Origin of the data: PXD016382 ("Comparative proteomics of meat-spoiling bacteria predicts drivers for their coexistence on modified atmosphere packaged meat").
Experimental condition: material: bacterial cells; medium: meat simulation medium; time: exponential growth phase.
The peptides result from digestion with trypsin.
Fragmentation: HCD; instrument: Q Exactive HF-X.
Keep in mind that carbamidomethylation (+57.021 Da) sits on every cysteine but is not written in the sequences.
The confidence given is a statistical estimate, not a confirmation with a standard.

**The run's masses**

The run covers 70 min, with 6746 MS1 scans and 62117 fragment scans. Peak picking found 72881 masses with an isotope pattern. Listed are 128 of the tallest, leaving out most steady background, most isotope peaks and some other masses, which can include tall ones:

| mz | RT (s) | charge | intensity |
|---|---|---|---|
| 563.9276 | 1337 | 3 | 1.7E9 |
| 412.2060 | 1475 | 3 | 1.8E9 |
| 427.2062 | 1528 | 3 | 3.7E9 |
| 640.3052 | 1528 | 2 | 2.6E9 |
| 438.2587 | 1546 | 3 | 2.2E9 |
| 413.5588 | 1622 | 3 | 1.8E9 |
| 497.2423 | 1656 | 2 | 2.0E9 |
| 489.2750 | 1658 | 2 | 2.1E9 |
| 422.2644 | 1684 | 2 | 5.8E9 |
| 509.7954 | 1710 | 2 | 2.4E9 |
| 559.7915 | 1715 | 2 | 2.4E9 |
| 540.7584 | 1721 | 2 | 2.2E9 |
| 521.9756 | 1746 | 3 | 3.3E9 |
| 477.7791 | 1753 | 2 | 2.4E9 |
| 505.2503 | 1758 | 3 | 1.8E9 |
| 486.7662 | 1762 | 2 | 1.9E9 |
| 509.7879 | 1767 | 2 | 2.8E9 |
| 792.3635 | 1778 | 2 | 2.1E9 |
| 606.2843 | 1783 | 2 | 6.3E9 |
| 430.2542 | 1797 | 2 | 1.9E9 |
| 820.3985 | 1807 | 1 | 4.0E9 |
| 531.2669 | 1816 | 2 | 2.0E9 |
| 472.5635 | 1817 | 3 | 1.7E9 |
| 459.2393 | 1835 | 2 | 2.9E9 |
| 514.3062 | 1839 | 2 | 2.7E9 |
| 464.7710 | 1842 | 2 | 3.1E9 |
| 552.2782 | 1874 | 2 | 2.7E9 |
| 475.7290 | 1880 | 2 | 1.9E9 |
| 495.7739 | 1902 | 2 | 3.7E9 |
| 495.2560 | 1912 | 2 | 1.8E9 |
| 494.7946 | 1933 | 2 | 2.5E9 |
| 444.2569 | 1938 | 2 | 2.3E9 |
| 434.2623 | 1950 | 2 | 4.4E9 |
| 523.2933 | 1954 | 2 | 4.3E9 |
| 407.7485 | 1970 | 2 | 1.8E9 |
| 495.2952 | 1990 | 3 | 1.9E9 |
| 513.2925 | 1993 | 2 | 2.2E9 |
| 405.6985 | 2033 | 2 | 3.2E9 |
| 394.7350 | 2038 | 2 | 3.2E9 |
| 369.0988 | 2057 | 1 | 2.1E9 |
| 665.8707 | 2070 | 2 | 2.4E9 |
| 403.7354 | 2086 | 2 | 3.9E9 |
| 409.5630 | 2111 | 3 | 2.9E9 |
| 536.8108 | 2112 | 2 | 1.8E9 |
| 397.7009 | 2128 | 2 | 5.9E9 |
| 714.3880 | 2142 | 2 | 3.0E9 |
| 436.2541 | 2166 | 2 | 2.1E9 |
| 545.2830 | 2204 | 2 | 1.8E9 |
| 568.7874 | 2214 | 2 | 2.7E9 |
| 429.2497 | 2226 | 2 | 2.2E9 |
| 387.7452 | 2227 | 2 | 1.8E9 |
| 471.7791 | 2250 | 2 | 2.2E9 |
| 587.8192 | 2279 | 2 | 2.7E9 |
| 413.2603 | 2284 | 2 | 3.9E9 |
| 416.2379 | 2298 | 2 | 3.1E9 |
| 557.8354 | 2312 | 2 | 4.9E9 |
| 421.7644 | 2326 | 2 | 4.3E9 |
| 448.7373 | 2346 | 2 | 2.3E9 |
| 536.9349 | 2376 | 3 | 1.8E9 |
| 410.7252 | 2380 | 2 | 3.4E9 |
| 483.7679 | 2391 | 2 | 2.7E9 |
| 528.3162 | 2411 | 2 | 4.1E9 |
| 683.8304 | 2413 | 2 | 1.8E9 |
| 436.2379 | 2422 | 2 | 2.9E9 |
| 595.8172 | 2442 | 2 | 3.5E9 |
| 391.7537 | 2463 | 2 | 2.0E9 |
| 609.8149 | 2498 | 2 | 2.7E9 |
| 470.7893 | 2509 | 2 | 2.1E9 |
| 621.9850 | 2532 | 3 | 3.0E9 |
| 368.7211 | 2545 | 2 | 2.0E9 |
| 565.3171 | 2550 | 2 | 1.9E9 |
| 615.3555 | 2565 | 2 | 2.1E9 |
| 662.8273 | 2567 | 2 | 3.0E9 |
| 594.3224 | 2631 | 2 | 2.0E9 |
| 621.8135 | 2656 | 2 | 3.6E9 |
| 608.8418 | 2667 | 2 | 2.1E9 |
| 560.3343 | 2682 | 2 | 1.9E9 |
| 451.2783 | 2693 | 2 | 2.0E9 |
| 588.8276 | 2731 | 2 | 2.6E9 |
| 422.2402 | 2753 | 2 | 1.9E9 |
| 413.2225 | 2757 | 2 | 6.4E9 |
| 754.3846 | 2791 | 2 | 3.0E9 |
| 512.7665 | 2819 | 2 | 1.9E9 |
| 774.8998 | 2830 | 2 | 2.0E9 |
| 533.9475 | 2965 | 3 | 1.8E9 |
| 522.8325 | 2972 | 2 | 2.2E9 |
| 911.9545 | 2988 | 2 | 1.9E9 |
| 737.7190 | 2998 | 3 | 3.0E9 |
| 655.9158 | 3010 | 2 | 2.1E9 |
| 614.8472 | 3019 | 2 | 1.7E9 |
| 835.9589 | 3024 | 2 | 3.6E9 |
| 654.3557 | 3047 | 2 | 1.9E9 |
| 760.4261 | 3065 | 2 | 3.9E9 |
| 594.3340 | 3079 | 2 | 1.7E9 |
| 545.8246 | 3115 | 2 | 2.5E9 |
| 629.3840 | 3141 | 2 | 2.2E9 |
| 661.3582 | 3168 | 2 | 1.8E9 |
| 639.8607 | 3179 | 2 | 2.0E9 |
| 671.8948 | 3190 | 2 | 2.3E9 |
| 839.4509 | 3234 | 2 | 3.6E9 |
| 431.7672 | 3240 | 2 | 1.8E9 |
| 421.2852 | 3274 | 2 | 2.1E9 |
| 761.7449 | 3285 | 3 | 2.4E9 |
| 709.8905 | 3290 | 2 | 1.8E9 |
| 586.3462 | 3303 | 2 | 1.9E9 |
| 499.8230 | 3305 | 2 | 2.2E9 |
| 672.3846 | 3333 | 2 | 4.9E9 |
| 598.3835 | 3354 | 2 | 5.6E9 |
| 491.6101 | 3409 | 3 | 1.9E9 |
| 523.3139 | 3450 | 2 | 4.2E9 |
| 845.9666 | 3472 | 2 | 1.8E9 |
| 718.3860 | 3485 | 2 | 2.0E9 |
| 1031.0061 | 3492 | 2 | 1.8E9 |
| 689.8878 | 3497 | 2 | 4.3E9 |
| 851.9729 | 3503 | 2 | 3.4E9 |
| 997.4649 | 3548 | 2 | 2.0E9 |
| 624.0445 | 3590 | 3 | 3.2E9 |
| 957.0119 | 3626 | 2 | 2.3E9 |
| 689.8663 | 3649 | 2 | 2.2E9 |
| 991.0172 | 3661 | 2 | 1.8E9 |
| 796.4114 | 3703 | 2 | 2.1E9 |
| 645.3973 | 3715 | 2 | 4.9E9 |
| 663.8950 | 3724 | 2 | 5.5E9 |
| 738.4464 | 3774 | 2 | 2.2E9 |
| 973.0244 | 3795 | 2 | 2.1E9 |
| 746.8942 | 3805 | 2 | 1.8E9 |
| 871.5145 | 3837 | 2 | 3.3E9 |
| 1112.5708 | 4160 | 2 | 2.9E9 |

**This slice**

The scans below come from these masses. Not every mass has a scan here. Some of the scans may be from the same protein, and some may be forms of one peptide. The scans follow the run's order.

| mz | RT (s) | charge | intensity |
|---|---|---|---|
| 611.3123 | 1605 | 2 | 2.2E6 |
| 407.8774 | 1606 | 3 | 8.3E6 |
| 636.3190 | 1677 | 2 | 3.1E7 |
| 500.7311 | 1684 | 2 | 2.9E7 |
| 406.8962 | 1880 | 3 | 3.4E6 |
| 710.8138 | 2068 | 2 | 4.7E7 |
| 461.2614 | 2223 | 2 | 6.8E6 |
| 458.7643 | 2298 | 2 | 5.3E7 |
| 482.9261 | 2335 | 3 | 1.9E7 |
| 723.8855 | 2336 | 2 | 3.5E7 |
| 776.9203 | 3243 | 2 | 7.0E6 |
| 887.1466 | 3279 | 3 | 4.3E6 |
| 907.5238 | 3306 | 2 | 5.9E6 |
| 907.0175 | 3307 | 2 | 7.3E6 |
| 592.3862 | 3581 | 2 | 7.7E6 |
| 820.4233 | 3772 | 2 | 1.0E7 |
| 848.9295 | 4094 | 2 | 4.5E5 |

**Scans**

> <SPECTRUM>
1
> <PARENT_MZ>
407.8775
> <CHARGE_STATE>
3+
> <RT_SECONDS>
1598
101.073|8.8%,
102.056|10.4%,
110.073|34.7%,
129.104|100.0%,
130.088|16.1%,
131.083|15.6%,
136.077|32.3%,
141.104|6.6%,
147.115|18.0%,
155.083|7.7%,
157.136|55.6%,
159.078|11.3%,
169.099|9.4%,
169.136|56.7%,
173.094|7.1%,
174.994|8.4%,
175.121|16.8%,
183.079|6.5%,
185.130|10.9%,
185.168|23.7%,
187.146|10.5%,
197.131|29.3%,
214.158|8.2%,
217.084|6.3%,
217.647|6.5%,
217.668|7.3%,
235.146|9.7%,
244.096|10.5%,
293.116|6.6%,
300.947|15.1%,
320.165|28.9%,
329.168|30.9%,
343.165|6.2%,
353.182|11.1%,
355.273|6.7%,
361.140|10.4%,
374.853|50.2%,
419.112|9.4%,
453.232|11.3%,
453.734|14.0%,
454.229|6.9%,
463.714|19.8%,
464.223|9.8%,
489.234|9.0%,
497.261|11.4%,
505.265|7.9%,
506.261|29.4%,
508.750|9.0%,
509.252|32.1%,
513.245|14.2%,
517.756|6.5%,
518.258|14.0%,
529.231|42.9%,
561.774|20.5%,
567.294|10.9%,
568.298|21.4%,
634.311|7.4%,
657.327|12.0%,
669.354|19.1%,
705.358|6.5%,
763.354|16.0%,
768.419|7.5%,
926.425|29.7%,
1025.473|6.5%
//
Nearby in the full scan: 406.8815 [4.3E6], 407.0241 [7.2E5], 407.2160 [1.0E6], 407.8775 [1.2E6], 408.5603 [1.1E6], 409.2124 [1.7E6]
Best match: VPVYEEDKDK
Probability: 0.99
Peak assignments:
- y1-18, 129.104
- a2, 169.136
- y9^3, 374.853
- immonium Y, 136.077
- y7, 926.425
- b2, 197.131
- y9^2, 561.774
- y7^2, 463.714
- y1, 147.115
- y1-17, 130.088
- y6, 763.354
- y8^2, 513.245
- immonium E, 102.056
- y4, 505.265
- y5, 634.311
- y8, 1025.473

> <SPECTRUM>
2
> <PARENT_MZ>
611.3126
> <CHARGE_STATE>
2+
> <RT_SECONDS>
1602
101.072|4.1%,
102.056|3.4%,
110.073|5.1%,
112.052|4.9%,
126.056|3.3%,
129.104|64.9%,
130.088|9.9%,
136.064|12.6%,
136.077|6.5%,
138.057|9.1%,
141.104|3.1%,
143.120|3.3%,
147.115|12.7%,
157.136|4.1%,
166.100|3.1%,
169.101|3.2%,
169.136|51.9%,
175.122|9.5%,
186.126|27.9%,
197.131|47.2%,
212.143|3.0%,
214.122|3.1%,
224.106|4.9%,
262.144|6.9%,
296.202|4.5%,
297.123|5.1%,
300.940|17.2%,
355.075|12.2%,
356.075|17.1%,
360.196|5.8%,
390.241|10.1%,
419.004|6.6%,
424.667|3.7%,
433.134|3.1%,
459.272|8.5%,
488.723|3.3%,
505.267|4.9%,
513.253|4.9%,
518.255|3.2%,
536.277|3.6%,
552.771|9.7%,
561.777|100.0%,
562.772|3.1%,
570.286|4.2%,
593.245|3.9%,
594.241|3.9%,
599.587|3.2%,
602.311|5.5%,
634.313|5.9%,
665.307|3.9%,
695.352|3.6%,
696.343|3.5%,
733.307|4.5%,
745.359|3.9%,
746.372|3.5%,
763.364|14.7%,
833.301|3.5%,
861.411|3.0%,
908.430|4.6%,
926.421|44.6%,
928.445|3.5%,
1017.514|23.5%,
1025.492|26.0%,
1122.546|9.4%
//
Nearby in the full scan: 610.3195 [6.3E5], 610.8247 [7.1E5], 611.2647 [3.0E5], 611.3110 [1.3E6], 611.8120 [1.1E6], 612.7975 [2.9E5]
Same neutral mass as scan 1, at another charge and at about the same time. The peaks in common include that scan's y1, y4, y5, y6, y7, y8, y8^2 and y9^2.
Best match: VPVYEEDKDK
Probability: 0.99
Peak assignments:
- y9^2, 561.777
- y1-18, 129.104
- a2, 169.136
- b2, 197.131
- y7, 926.421
- y8, 1025.492
- y6, 763.364
- y1, 147.115
- y3, 390.241
- y1-17, 130.088
- y9-18^2, 552.771
- y9, 1122.546
- y2, 262.144
- immonium Y, 136.077
- y5, 634.313
- int(PVY), 360.196
- prec-18^2, 602.311
- y8^2, 513.253
- y4, 505.267
- b3, 296.202
- immonium E, 102.056

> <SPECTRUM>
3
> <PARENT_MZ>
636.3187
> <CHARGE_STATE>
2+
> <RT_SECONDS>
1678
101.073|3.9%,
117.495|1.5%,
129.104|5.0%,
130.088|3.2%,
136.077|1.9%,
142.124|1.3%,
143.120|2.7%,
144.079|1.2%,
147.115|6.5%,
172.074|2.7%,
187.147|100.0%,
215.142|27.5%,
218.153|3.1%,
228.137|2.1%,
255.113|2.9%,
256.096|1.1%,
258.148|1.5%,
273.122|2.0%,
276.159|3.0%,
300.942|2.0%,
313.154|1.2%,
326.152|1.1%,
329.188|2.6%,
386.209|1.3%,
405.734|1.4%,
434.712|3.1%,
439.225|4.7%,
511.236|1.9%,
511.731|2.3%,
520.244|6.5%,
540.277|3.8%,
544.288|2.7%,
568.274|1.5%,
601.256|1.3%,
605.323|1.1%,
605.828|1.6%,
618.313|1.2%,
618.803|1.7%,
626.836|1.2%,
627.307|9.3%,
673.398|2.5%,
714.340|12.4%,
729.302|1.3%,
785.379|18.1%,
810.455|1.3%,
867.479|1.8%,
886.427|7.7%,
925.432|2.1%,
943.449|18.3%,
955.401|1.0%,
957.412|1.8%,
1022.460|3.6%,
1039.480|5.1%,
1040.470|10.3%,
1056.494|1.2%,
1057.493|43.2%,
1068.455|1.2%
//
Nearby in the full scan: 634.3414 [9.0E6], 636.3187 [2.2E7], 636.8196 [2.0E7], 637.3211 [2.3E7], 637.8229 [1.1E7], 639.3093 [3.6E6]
Best match: TLNGTASSTYEK
Probability: 0.99
Peak assignments:
- a2, 187.147
- y10, 1057.493
- b2, 215.142
- y9, 943.449
- y7, 785.379
- y6, 714.340
- y10-17, 1040.470
- y5, 627.307
- y8, 886.427
- y1, 147.115
- y10-18^2, 520.244
- y10-18, 1039.480
- y1-18, 129.104
- y3, 439.225
- y4, 540.277
- y1-17, 130.088
- y8-18^2, 434.712
- y2, 276.159
- int(NGT-18), 255.113
- int(NG), 172.074
- b3, 329.188
- y9-18, 925.432
- int(LN), 228.137
- int(NGT), 273.122
- immonium Y, 136.077
- y2-18, 258.148
- b4, 386.209
- int(NG-28), 144.079

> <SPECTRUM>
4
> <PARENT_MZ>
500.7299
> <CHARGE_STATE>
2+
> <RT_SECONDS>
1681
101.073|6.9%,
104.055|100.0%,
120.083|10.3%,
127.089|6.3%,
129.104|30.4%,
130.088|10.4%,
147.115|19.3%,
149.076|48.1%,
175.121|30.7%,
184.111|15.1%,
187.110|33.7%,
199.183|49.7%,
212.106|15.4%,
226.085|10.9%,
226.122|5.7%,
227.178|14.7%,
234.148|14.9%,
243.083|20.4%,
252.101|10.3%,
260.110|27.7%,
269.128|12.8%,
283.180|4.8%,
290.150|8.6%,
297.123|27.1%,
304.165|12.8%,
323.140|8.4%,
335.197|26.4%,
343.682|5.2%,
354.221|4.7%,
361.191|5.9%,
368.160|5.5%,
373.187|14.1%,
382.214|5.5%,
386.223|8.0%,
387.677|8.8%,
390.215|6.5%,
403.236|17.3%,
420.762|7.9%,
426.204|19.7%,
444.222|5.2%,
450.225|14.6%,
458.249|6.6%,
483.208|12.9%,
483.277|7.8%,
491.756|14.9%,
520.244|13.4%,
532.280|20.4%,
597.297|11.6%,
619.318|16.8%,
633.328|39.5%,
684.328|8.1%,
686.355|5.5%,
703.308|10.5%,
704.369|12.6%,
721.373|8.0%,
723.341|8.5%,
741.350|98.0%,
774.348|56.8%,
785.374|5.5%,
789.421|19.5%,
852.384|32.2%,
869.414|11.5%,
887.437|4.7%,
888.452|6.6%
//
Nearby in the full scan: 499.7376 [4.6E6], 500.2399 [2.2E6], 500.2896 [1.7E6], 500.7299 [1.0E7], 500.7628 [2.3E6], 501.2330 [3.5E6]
Best match: MQGSFDTSK
Probability: 0.99
Peak assignments:
- immonium M, 104.055
- y7, 741.350
- y8-17, 852.384
- y1-18, 129.104
- b2, 260.110
- y3, 335.197
- b2-17, 243.083
- y8-18^2, 426.204
- y1, 147.115
- y2, 234.148
- y4, 450.225
- y5, 597.297
- y8, 869.414
- y1-17, 130.088
- immonium F, 120.083
- y5-18^2, 290.150
- y7-18, 723.341
- y6, 684.328
- immonium Q, 101.073

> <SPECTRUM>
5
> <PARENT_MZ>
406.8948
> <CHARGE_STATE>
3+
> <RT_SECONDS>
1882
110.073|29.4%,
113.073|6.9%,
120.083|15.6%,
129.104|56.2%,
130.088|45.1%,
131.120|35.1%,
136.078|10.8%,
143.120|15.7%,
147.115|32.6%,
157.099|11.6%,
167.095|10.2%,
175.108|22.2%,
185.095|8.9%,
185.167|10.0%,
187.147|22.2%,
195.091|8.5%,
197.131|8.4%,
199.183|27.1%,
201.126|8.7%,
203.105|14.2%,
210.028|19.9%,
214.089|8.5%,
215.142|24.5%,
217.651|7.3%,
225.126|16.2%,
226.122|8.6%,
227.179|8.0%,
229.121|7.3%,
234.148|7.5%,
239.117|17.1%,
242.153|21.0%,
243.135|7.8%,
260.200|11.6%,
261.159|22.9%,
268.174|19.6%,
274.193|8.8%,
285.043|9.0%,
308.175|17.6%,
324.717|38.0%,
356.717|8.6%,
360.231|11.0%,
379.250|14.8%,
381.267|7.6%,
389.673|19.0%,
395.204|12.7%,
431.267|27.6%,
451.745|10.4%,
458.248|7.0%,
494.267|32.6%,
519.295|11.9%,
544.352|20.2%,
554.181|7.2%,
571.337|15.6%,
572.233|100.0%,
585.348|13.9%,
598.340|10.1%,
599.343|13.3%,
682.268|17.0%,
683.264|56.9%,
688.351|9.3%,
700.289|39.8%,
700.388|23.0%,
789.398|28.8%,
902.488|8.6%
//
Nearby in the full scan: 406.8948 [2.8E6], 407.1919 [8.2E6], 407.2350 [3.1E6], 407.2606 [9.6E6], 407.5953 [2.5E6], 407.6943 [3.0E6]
Best match: TTIITGHPYSK via the M+1 peak
Probability: 0.99
Peak assignments:
- y1-18, 129.104
- y1-17, 130.088
- y1, 147.115
- y4, 494.267
- immonium H, 110.073
- y7, 789.398
- a2, 175.108
- b2, 203.105
- y7^2, 395.204
- immonium Y, 136.078
- y8^2, 451.745
- y6, 688.351
- b2-18, 185.095
- y8, 902.488
- y2, 234.148

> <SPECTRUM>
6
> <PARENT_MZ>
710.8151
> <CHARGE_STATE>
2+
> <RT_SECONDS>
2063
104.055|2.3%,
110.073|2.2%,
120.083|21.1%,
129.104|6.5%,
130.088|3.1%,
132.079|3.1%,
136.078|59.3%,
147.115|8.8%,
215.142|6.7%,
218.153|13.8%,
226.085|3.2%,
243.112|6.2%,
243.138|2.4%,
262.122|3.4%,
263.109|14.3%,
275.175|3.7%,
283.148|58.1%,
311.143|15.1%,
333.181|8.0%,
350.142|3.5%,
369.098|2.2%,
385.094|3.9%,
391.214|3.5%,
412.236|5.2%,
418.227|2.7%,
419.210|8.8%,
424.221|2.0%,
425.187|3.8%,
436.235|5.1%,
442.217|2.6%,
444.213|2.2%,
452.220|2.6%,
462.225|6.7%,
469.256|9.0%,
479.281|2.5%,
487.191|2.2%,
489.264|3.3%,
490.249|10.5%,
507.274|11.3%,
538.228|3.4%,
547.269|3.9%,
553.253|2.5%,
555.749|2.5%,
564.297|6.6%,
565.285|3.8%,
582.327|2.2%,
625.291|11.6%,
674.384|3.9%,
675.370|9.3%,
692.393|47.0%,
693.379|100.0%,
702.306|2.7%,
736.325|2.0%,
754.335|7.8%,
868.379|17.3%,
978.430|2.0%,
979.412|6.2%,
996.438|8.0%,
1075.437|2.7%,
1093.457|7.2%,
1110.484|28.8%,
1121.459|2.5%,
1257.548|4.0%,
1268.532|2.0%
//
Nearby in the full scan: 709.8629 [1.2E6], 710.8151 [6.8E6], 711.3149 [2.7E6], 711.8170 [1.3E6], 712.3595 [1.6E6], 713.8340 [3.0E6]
Best match: YFNQNEYEDAK
Probability: 0.99
Peak assignments:
- immonium Y, 136.078
- a2, 283.148
- y9, 1110.484
- immonium F, 120.083
- y7, 868.379
- b2, 311.143
- y2, 218.153
- y5, 625.291
- y1, 147.115
- y8, 996.438
- y3, 333.181
- y6, 754.335
- y9-17, 1093.457
- y4, 462.225
- y1-18, 129.104
- int(NQ), 243.112
- y8-17, 979.412
- y10, 1257.548
- b3, 425.187
- int(FN), 262.122
- y1-17, 130.088
- prec-17^2, 702.306
- y9^2, 555.749
- b4, 553.253
- y4-18, 444.213
- y8-18, 978.430
- y6-18, 736.325

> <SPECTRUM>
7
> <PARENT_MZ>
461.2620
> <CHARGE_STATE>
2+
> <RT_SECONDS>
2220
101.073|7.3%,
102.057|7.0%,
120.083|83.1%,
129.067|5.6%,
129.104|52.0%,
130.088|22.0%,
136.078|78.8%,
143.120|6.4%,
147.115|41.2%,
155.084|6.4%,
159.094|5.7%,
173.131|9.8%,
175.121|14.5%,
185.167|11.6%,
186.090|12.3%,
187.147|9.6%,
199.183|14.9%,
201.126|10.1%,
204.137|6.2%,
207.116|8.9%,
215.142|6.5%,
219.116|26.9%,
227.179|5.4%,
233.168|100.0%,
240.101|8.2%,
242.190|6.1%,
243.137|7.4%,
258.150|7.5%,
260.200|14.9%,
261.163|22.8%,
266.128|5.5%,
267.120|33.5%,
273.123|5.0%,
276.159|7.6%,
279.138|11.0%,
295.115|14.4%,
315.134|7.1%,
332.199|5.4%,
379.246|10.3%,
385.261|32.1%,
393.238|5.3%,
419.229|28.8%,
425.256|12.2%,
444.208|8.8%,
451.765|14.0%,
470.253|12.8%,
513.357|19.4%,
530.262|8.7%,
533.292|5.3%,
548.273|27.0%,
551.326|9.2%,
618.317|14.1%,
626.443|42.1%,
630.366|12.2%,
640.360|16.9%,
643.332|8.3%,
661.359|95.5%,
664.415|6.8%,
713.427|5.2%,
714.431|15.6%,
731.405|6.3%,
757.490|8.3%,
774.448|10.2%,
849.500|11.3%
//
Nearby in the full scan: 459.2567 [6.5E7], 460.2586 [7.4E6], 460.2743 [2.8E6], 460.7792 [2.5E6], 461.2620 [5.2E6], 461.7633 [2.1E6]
Best match: FIIESGQK
Probability: 0.99
Peak assignments:
- a2, 233.168
- y6, 661.359
- immonium F, 120.083
- y1-18, 129.104
- y1, 147.115
- y4, 419.229
- y5, 548.273
- b2, 261.163
- y1-17, 130.088
- int(II-28), 199.183
- int(GQ), 186.090
- y7, 774.448
- y5-18, 530.262
- y2-17, 258.150
- int(IE), 243.137
- immonium Q, 101.073
- immonium E, 102.057
- int(IE-28), 215.142
- y5-17^2, 266.128
- y3, 332.199
- int(II), 227.179
- int(SGQ), 273.123
Probably mixed in: YMLKPLR (2+, m/z 460.78): y1 175.121, b2 295.115, y3 385.261, y4 513.357, y5 626.443, y6 757.490

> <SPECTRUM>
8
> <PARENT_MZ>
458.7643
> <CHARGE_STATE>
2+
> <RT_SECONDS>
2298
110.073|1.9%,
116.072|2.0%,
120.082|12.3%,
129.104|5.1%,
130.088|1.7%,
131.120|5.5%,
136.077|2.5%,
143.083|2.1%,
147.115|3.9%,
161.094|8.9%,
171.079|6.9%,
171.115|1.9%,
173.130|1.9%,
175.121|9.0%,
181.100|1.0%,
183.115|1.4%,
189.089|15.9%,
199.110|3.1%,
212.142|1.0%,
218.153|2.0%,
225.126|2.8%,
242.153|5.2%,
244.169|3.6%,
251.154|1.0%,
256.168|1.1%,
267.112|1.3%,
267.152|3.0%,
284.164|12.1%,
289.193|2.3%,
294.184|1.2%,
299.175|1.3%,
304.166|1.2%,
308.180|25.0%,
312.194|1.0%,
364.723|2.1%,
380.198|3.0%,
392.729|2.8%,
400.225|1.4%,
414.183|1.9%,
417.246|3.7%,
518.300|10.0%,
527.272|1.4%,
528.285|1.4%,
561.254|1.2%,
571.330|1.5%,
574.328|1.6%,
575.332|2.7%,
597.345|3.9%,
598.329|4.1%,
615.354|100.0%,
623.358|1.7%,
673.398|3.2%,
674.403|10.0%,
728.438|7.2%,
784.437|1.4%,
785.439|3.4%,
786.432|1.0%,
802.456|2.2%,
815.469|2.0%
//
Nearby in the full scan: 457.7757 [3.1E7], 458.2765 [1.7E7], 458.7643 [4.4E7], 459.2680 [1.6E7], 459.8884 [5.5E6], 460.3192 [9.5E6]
Best match: TSIPTIER
Probability: 0.99
Peak assignments:
- y5, 615.354
- y5^2, 308.180
- b2, 189.089
- b3-18, 284.164
- y4, 518.300
- y1, 175.121
- a2, 161.094
- y6, 728.438
- b2-18, 171.079
- y5-17, 598.329
- y5-18, 597.345
- y3, 417.246
- int(PT), 199.110
- y6^2, 364.723
- y7, 815.469
- int(PT-28), 171.115
- y3-17, 400.225
- y5-18^2, 299.175
- int(IPT-18), 294.184
- y2, 304.166
- int(PT-18), 181.100
- int(IPT), 312.194

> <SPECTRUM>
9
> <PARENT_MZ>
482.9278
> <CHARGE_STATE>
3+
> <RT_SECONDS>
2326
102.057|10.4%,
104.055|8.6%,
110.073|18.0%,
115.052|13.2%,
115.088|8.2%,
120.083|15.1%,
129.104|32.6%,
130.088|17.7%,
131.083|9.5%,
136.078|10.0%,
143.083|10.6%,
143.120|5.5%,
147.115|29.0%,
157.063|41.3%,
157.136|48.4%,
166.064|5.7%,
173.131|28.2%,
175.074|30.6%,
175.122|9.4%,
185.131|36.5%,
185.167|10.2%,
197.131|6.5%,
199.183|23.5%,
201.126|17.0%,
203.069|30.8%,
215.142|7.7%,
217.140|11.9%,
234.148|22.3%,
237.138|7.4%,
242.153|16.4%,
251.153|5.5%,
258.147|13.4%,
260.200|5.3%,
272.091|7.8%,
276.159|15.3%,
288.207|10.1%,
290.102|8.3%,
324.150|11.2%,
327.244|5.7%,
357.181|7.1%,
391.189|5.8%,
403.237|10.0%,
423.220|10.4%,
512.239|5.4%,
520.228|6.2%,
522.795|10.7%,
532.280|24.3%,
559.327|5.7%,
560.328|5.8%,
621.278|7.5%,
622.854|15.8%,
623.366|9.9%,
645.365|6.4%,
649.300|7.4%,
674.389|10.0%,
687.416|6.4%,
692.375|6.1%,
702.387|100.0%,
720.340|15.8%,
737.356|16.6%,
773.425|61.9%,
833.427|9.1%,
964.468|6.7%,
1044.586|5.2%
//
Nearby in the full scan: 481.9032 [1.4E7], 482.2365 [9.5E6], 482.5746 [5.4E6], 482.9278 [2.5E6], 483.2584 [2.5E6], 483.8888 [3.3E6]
Best match: SDSLNDKDLQALK
Probability: 0.99
Peak assignments:
- y1-18, 129.104
- b2, 203.069
- a2, 175.074
- y1, 147.115
- y1-17, 130.088
- y11^2, 622.854
- y9^2, 522.795
- b3, 290.102
- b3-18, 272.091
- y6, 687.416
- y2, 260.200
- y9, 1044.586

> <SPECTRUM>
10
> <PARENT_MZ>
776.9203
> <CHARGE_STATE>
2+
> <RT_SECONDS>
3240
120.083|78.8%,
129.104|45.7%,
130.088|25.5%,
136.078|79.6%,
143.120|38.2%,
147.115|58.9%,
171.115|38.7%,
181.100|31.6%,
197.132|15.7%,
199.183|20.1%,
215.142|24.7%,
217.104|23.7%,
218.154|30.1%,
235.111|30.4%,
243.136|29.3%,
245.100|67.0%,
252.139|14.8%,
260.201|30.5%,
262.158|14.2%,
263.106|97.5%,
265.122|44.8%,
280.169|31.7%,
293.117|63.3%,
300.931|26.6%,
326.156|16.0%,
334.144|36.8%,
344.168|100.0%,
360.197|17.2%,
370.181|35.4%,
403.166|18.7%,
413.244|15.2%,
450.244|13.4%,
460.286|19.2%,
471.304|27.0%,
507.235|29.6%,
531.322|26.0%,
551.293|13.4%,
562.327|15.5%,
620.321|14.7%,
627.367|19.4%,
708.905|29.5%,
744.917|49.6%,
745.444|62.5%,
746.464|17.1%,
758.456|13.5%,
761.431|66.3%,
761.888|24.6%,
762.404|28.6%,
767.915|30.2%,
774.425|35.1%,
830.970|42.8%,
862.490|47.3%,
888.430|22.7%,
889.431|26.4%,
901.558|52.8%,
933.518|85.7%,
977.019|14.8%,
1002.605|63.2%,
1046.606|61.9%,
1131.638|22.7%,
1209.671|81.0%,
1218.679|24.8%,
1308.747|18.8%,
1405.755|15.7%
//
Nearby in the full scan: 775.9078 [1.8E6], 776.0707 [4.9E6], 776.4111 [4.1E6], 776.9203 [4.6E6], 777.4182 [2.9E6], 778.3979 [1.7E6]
Best match: M(ox)PVYLATPLTTMAK
Probability: 0.99
Peak assignments:
- b3, 344.168
- y9, 933.518
- y11, 1209.671
- immonium Y, 136.078
- b2, 245.100
- y7, 761.431
- y10, 1046.606
- y1, 147.115
- prec-64^2, 744.917
- y8, 862.490
- y1-18, 129.104
- b3-64, 280.169
- b2-64, 181.100
- prec-18^2, 767.915
- y2, 218.154
- b4, 507.235
- y1-17, 130.088
- a2, 217.104
- y12, 1308.747
- int(PVY), 360.197
- b3-18, 326.156
- int(TPLT), 413.244
- b5, 620.321
- y4, 450.244
- y5, 551.293
Probably mixed in: FDASETGVTLAAELK (2+, m/z 776.41): y2 260.201, b2 263.106, b3 334.144, y4 460.286, y5 531.322, y11 1131.638, y12 1218.679

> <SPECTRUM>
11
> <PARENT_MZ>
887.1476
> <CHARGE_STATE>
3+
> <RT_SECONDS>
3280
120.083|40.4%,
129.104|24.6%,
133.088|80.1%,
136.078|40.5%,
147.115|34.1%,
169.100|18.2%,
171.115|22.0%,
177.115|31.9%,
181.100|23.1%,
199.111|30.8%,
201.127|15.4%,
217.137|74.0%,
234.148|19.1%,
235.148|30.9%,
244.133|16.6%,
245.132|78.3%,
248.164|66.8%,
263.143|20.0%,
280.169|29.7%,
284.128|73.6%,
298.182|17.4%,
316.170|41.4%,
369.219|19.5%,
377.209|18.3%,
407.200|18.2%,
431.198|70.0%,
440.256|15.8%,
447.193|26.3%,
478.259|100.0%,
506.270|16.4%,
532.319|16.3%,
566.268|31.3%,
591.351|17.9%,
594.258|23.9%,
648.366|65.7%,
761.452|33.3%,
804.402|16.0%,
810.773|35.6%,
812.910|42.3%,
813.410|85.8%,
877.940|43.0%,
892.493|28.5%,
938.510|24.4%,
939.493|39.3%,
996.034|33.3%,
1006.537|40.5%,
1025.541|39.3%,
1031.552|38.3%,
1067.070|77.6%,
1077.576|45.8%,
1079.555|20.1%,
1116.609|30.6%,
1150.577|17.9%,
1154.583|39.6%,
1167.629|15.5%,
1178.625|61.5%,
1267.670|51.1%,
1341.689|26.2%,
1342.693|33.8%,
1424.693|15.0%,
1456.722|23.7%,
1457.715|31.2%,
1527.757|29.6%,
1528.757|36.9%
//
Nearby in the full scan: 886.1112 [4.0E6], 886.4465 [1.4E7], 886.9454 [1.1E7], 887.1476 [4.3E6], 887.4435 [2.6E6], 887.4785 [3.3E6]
Best match: LDPTVAAINSVTVQVASKDDIESASK via the M+1 peak
Probability: 0.90
Peak assignments:
- y21^2, 1067.070
- y18^2, 939.493
- y20^2, 1031.552
- y24^3, 810.773
- y1, 147.115
- y19^2, 996.034
- y22^2, 1116.609
- y1-18, 129.104
- y2, 234.148
- y11, 1150.577
- a3, 298.182
- a2, 201.127

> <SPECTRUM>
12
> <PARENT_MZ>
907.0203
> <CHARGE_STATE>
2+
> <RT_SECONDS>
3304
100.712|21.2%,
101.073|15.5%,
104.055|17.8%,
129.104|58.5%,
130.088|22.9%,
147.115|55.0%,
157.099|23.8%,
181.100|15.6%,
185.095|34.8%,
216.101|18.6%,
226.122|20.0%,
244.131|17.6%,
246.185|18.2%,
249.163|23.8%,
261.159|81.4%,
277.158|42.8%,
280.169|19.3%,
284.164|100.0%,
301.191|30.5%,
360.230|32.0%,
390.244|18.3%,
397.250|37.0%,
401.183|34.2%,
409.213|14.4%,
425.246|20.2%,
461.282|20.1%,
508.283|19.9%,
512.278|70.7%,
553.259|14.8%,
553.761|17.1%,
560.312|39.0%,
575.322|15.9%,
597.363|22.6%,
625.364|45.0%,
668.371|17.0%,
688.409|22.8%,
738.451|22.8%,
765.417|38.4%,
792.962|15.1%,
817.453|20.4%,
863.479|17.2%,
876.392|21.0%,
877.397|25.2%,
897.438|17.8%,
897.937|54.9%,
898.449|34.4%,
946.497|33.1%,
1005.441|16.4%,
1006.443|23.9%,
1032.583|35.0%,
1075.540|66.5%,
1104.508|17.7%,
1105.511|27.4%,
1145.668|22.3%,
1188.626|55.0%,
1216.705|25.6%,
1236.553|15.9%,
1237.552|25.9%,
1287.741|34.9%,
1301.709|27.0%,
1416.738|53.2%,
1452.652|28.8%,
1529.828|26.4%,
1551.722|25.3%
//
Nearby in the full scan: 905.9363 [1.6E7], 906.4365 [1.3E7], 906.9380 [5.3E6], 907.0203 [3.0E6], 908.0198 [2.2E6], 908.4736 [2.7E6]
Best match: LDPTVAAINSVTVQVASK
Probability: 0.90
Peak assignments:
- y1-18, 129.104
- y1, 147.115
- y10, 1032.583
- y13, 1287.741
- y12, 1216.705
- y1-17, 130.088
- y11, 1145.668
- b5-18, 508.283
- b7, 668.371
- immonium Q, 101.073
- y16^2, 792.962
- b4-18, 409.213

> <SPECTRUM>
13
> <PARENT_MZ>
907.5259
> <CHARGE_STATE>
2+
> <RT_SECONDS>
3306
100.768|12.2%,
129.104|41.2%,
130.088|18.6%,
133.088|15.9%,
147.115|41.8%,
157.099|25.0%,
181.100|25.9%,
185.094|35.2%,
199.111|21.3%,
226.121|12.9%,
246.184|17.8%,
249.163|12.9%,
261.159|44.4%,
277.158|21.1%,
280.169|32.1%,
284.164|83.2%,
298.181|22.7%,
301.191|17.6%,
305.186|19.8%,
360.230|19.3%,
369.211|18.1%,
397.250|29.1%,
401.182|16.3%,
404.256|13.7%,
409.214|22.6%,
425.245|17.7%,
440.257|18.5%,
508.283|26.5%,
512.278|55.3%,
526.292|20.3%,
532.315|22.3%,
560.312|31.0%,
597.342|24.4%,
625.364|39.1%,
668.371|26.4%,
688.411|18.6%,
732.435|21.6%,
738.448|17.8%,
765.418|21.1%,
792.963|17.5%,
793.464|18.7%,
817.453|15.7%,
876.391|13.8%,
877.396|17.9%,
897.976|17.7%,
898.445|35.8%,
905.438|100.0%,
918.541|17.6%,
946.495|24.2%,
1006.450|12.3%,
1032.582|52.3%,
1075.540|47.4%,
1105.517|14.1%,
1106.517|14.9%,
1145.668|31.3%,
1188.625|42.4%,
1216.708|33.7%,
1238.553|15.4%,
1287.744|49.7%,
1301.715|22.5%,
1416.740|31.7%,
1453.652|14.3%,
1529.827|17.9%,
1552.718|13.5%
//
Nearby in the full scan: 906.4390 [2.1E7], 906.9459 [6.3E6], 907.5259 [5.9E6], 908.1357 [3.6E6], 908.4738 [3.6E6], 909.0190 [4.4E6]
Best match: LDPTVAAINSVTVQVASK via the M+1 peak
Probability: 0.99
Peak assignments:
- y10, 1032.582
- y13, 1287.744
- y1, 147.115
- y1-18, 129.104
- y12, 1216.708
- y11, 1145.668
- b5-18, 508.283
- b7, 668.371
- a3, 298.181
- b4-18, 409.214
- y5, 532.315
- y7, 732.435
- b5, 526.292
- y3, 305.186
- y16^2+i, 793.464
- y1-17, 130.088
- int(PTVAA), 440.257
- y9, 918.541
- y16^2, 792.963
- y4, 404.256

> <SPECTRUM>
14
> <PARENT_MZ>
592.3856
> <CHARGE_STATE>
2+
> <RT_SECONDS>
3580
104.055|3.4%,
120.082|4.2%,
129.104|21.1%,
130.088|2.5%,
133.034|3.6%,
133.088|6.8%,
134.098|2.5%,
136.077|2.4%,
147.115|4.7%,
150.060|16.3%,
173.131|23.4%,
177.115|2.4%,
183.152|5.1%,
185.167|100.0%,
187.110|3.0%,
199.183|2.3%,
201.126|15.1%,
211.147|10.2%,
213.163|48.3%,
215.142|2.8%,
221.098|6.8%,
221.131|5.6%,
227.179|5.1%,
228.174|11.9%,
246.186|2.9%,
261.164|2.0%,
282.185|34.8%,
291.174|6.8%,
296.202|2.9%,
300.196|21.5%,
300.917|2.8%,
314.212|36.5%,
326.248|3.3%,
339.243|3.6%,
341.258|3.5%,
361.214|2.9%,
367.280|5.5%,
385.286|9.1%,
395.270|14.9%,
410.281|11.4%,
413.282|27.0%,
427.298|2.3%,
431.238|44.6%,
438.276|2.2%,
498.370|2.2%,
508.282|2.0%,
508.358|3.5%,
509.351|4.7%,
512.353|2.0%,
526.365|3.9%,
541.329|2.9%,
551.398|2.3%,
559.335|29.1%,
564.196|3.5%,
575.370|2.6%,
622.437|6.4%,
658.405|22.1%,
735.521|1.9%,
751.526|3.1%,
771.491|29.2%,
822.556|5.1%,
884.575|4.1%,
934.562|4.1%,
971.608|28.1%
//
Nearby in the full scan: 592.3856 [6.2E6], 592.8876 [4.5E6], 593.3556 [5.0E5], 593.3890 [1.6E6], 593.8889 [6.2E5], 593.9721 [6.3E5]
Best match: LVSILVKPLAM
Probability: 0.99
Peak assignments:
- a2, 185.167
- b2, 213.163
- y4, 431.238
- int(SIL), 314.212
- b3-18, 282.185
- y7, 771.491
- y5, 559.335
- y9, 971.608
- b4, 413.282
- int(SI-28), 173.131
- y6, 658.405
- b3, 300.196
- y1, 150.060
- int(SI), 201.126
- b4-18, 395.270
- int(VK), 228.174
- int(KPLA), 410.281
- int(PL), 211.147
- a4, 385.286
- y2, 221.098
- int(IL), 227.179
- int(PL-28), 183.152
- b10-17^2, 509.351
- y8, 884.575
- b5, 526.365
- int(KPL), 339.243
- b5-18, 508.358
- int(LVK), 341.258
- immonium M, 104.055
- int(ILV), 326.248
- int(VS), 187.110
- int(SIL-18), 296.202
- int(IL-28), 199.183
- a5, 498.370
- b7-18, 735.521

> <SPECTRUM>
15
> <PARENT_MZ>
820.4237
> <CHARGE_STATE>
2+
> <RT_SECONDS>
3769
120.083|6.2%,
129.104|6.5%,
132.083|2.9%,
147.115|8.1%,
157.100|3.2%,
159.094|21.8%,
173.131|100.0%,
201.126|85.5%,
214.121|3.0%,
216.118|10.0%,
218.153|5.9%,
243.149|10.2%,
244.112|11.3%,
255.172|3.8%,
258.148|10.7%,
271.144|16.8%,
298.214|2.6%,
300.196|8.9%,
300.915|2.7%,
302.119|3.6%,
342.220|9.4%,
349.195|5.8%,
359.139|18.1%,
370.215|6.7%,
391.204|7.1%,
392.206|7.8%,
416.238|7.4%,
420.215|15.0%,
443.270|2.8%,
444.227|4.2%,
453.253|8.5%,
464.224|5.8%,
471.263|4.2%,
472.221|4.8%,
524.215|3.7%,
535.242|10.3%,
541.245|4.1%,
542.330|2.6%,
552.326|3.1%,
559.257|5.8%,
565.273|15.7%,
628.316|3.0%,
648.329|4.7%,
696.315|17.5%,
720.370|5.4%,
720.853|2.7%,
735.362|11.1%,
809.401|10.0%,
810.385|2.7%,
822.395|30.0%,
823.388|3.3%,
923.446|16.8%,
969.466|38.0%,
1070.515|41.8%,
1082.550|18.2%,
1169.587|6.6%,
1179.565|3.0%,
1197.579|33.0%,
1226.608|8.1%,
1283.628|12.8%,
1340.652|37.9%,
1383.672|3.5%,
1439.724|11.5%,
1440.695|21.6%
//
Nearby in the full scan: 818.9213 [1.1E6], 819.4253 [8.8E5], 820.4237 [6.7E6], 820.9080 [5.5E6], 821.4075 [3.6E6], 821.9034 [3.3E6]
Best match: SIVGGGVFNLMTDMAK
Probability: 0.99
Peak assignments:
- a2, 173.131
- b2, 201.126
- y9, 1070.515
- y13, 1340.652
- y6, 696.315
- int(VGGG), 271.144
- y8, 923.446
- y5, 565.273
- y12, 1283.628
- y14, 1439.724
- y7, 809.401
- b3, 300.196
- b6-18, 453.253
- y1, 147.115
- y11, 1226.608
- y10, 1169.587
- y1-18, 129.104
- immonium F, 120.083
- y2, 218.153
- y4, 464.224
- y3, 349.195
- y14^2, 720.370
- b6, 471.263
- int(VG), 157.100
- b7-18, 552.326
- int(VGG), 214.121
- a6, 443.270

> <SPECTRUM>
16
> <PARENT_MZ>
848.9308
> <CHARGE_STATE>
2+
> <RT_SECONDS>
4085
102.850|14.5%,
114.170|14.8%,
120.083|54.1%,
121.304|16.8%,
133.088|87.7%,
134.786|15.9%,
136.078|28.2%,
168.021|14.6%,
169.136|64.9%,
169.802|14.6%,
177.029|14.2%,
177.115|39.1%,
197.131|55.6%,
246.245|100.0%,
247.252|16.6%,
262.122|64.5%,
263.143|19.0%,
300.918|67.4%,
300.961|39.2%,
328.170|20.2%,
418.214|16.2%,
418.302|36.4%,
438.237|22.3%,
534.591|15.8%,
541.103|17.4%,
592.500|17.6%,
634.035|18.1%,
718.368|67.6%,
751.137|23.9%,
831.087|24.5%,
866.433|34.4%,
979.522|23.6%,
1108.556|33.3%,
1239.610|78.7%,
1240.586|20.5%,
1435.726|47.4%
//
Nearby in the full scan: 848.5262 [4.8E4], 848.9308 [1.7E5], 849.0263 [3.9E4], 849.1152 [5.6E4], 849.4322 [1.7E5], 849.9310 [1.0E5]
Best match: FNPVMELEDLAGFSK
Probability: 0.90
Peak assignments:
- y11, 1239.610
- y13^2, 718.368
- b2, 262.122
- immonium F, 120.083
- y13, 1435.726
- y8, 866.433
- y10, 1108.556
- y9, 979.522
- y4, 438.237
- int(PVM), 328.170

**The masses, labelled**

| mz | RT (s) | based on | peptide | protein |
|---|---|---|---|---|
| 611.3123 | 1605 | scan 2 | VPVYEEDKDK | HlyC/CorC family transporter (A0A2R7ZZD7) |
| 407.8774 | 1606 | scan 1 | VPVYEEDKDK | HlyC/CorC family transporter (A0A2R7ZZD7) |
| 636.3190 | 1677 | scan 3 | TLNGTASSTYEK | ABC transporter permease (A0A5F0MUJ3) |
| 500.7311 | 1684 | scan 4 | MQGSFDTSK | ABC transporter permease (A0A5F0MUJ3) |
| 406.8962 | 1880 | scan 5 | TTIITGHPYSK via the M+1 peak | NAD(P)H-dependent oxidoreductase (A0AAW8R9D8) |
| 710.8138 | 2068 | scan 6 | YFNQNEYEDAK | ABC transporter permease (A0A5F0MUJ3) |
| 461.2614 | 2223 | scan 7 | FIIESGQK | HlyC/CorC family transporter (A0A2R7ZZD7) |
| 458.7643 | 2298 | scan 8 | TSIPTIER | ABC transporter permease (A0A5F0MUJ3) |
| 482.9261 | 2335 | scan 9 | SDSLNDKDLQALK | ABC transporter permease (A0A5F0MUJ3) |
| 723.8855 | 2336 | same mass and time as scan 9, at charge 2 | SDSLNDKDLQALK | ABC transporter permease (A0A5F0MUJ3) |
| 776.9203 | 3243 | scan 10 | M(ox)PVYLATPLTTMAK | ABC transporter permease (A0A5F0MUJ3) |
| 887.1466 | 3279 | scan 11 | LDPTVAAINSVTVQVASKDDIESASK via the M+1 peak | ABC transporter permease (A0A5F0MUJ3) |
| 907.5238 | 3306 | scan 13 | LDPTVAAINSVTVQVASK via the M+1 peak | ABC transporter permease (A0A5F0MUJ3) |
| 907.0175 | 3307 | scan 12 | LDPTVAAINSVTVQVASK | ABC transporter permease (A0A5F0MUJ3) |
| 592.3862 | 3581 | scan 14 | LVSILVKPLAM | HlyC/CorC family transporter (A0A2R7ZZD7) |
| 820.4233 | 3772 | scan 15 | SIVGGGVFNLMTDMAK | arcD |
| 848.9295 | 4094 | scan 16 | FNPVMELEDLAGFSK | NAD(P)H-dependent oxidoreductase (A0AAW8R9D8) |

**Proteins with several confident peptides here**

- Scans 1, 2, 7 and 14: 3 peptides of HlyC/CorC family transporter (CKN69_08070, A0A2R7ZZD7). These scans cover residues 189-196, 253-262 and 426-436 of its 436 residues.
- Scans 3, 4, 6, 8, 9, 10, 11, 12 and 13: 8 peptides of ABC transporter permease (CKN69_05960, A0A5F0MUJ3). These scans cover residues 72-92, 98-109, 137-147 and 197-245 of its 408 residues.
- Scans 5 and 16: 2 peptides of NAD(P)H-dependent oxidoreductase (MX635_00640, A0AAW8R9D8). These scans cover residues 3-13 and 39-53 of its 188 residues.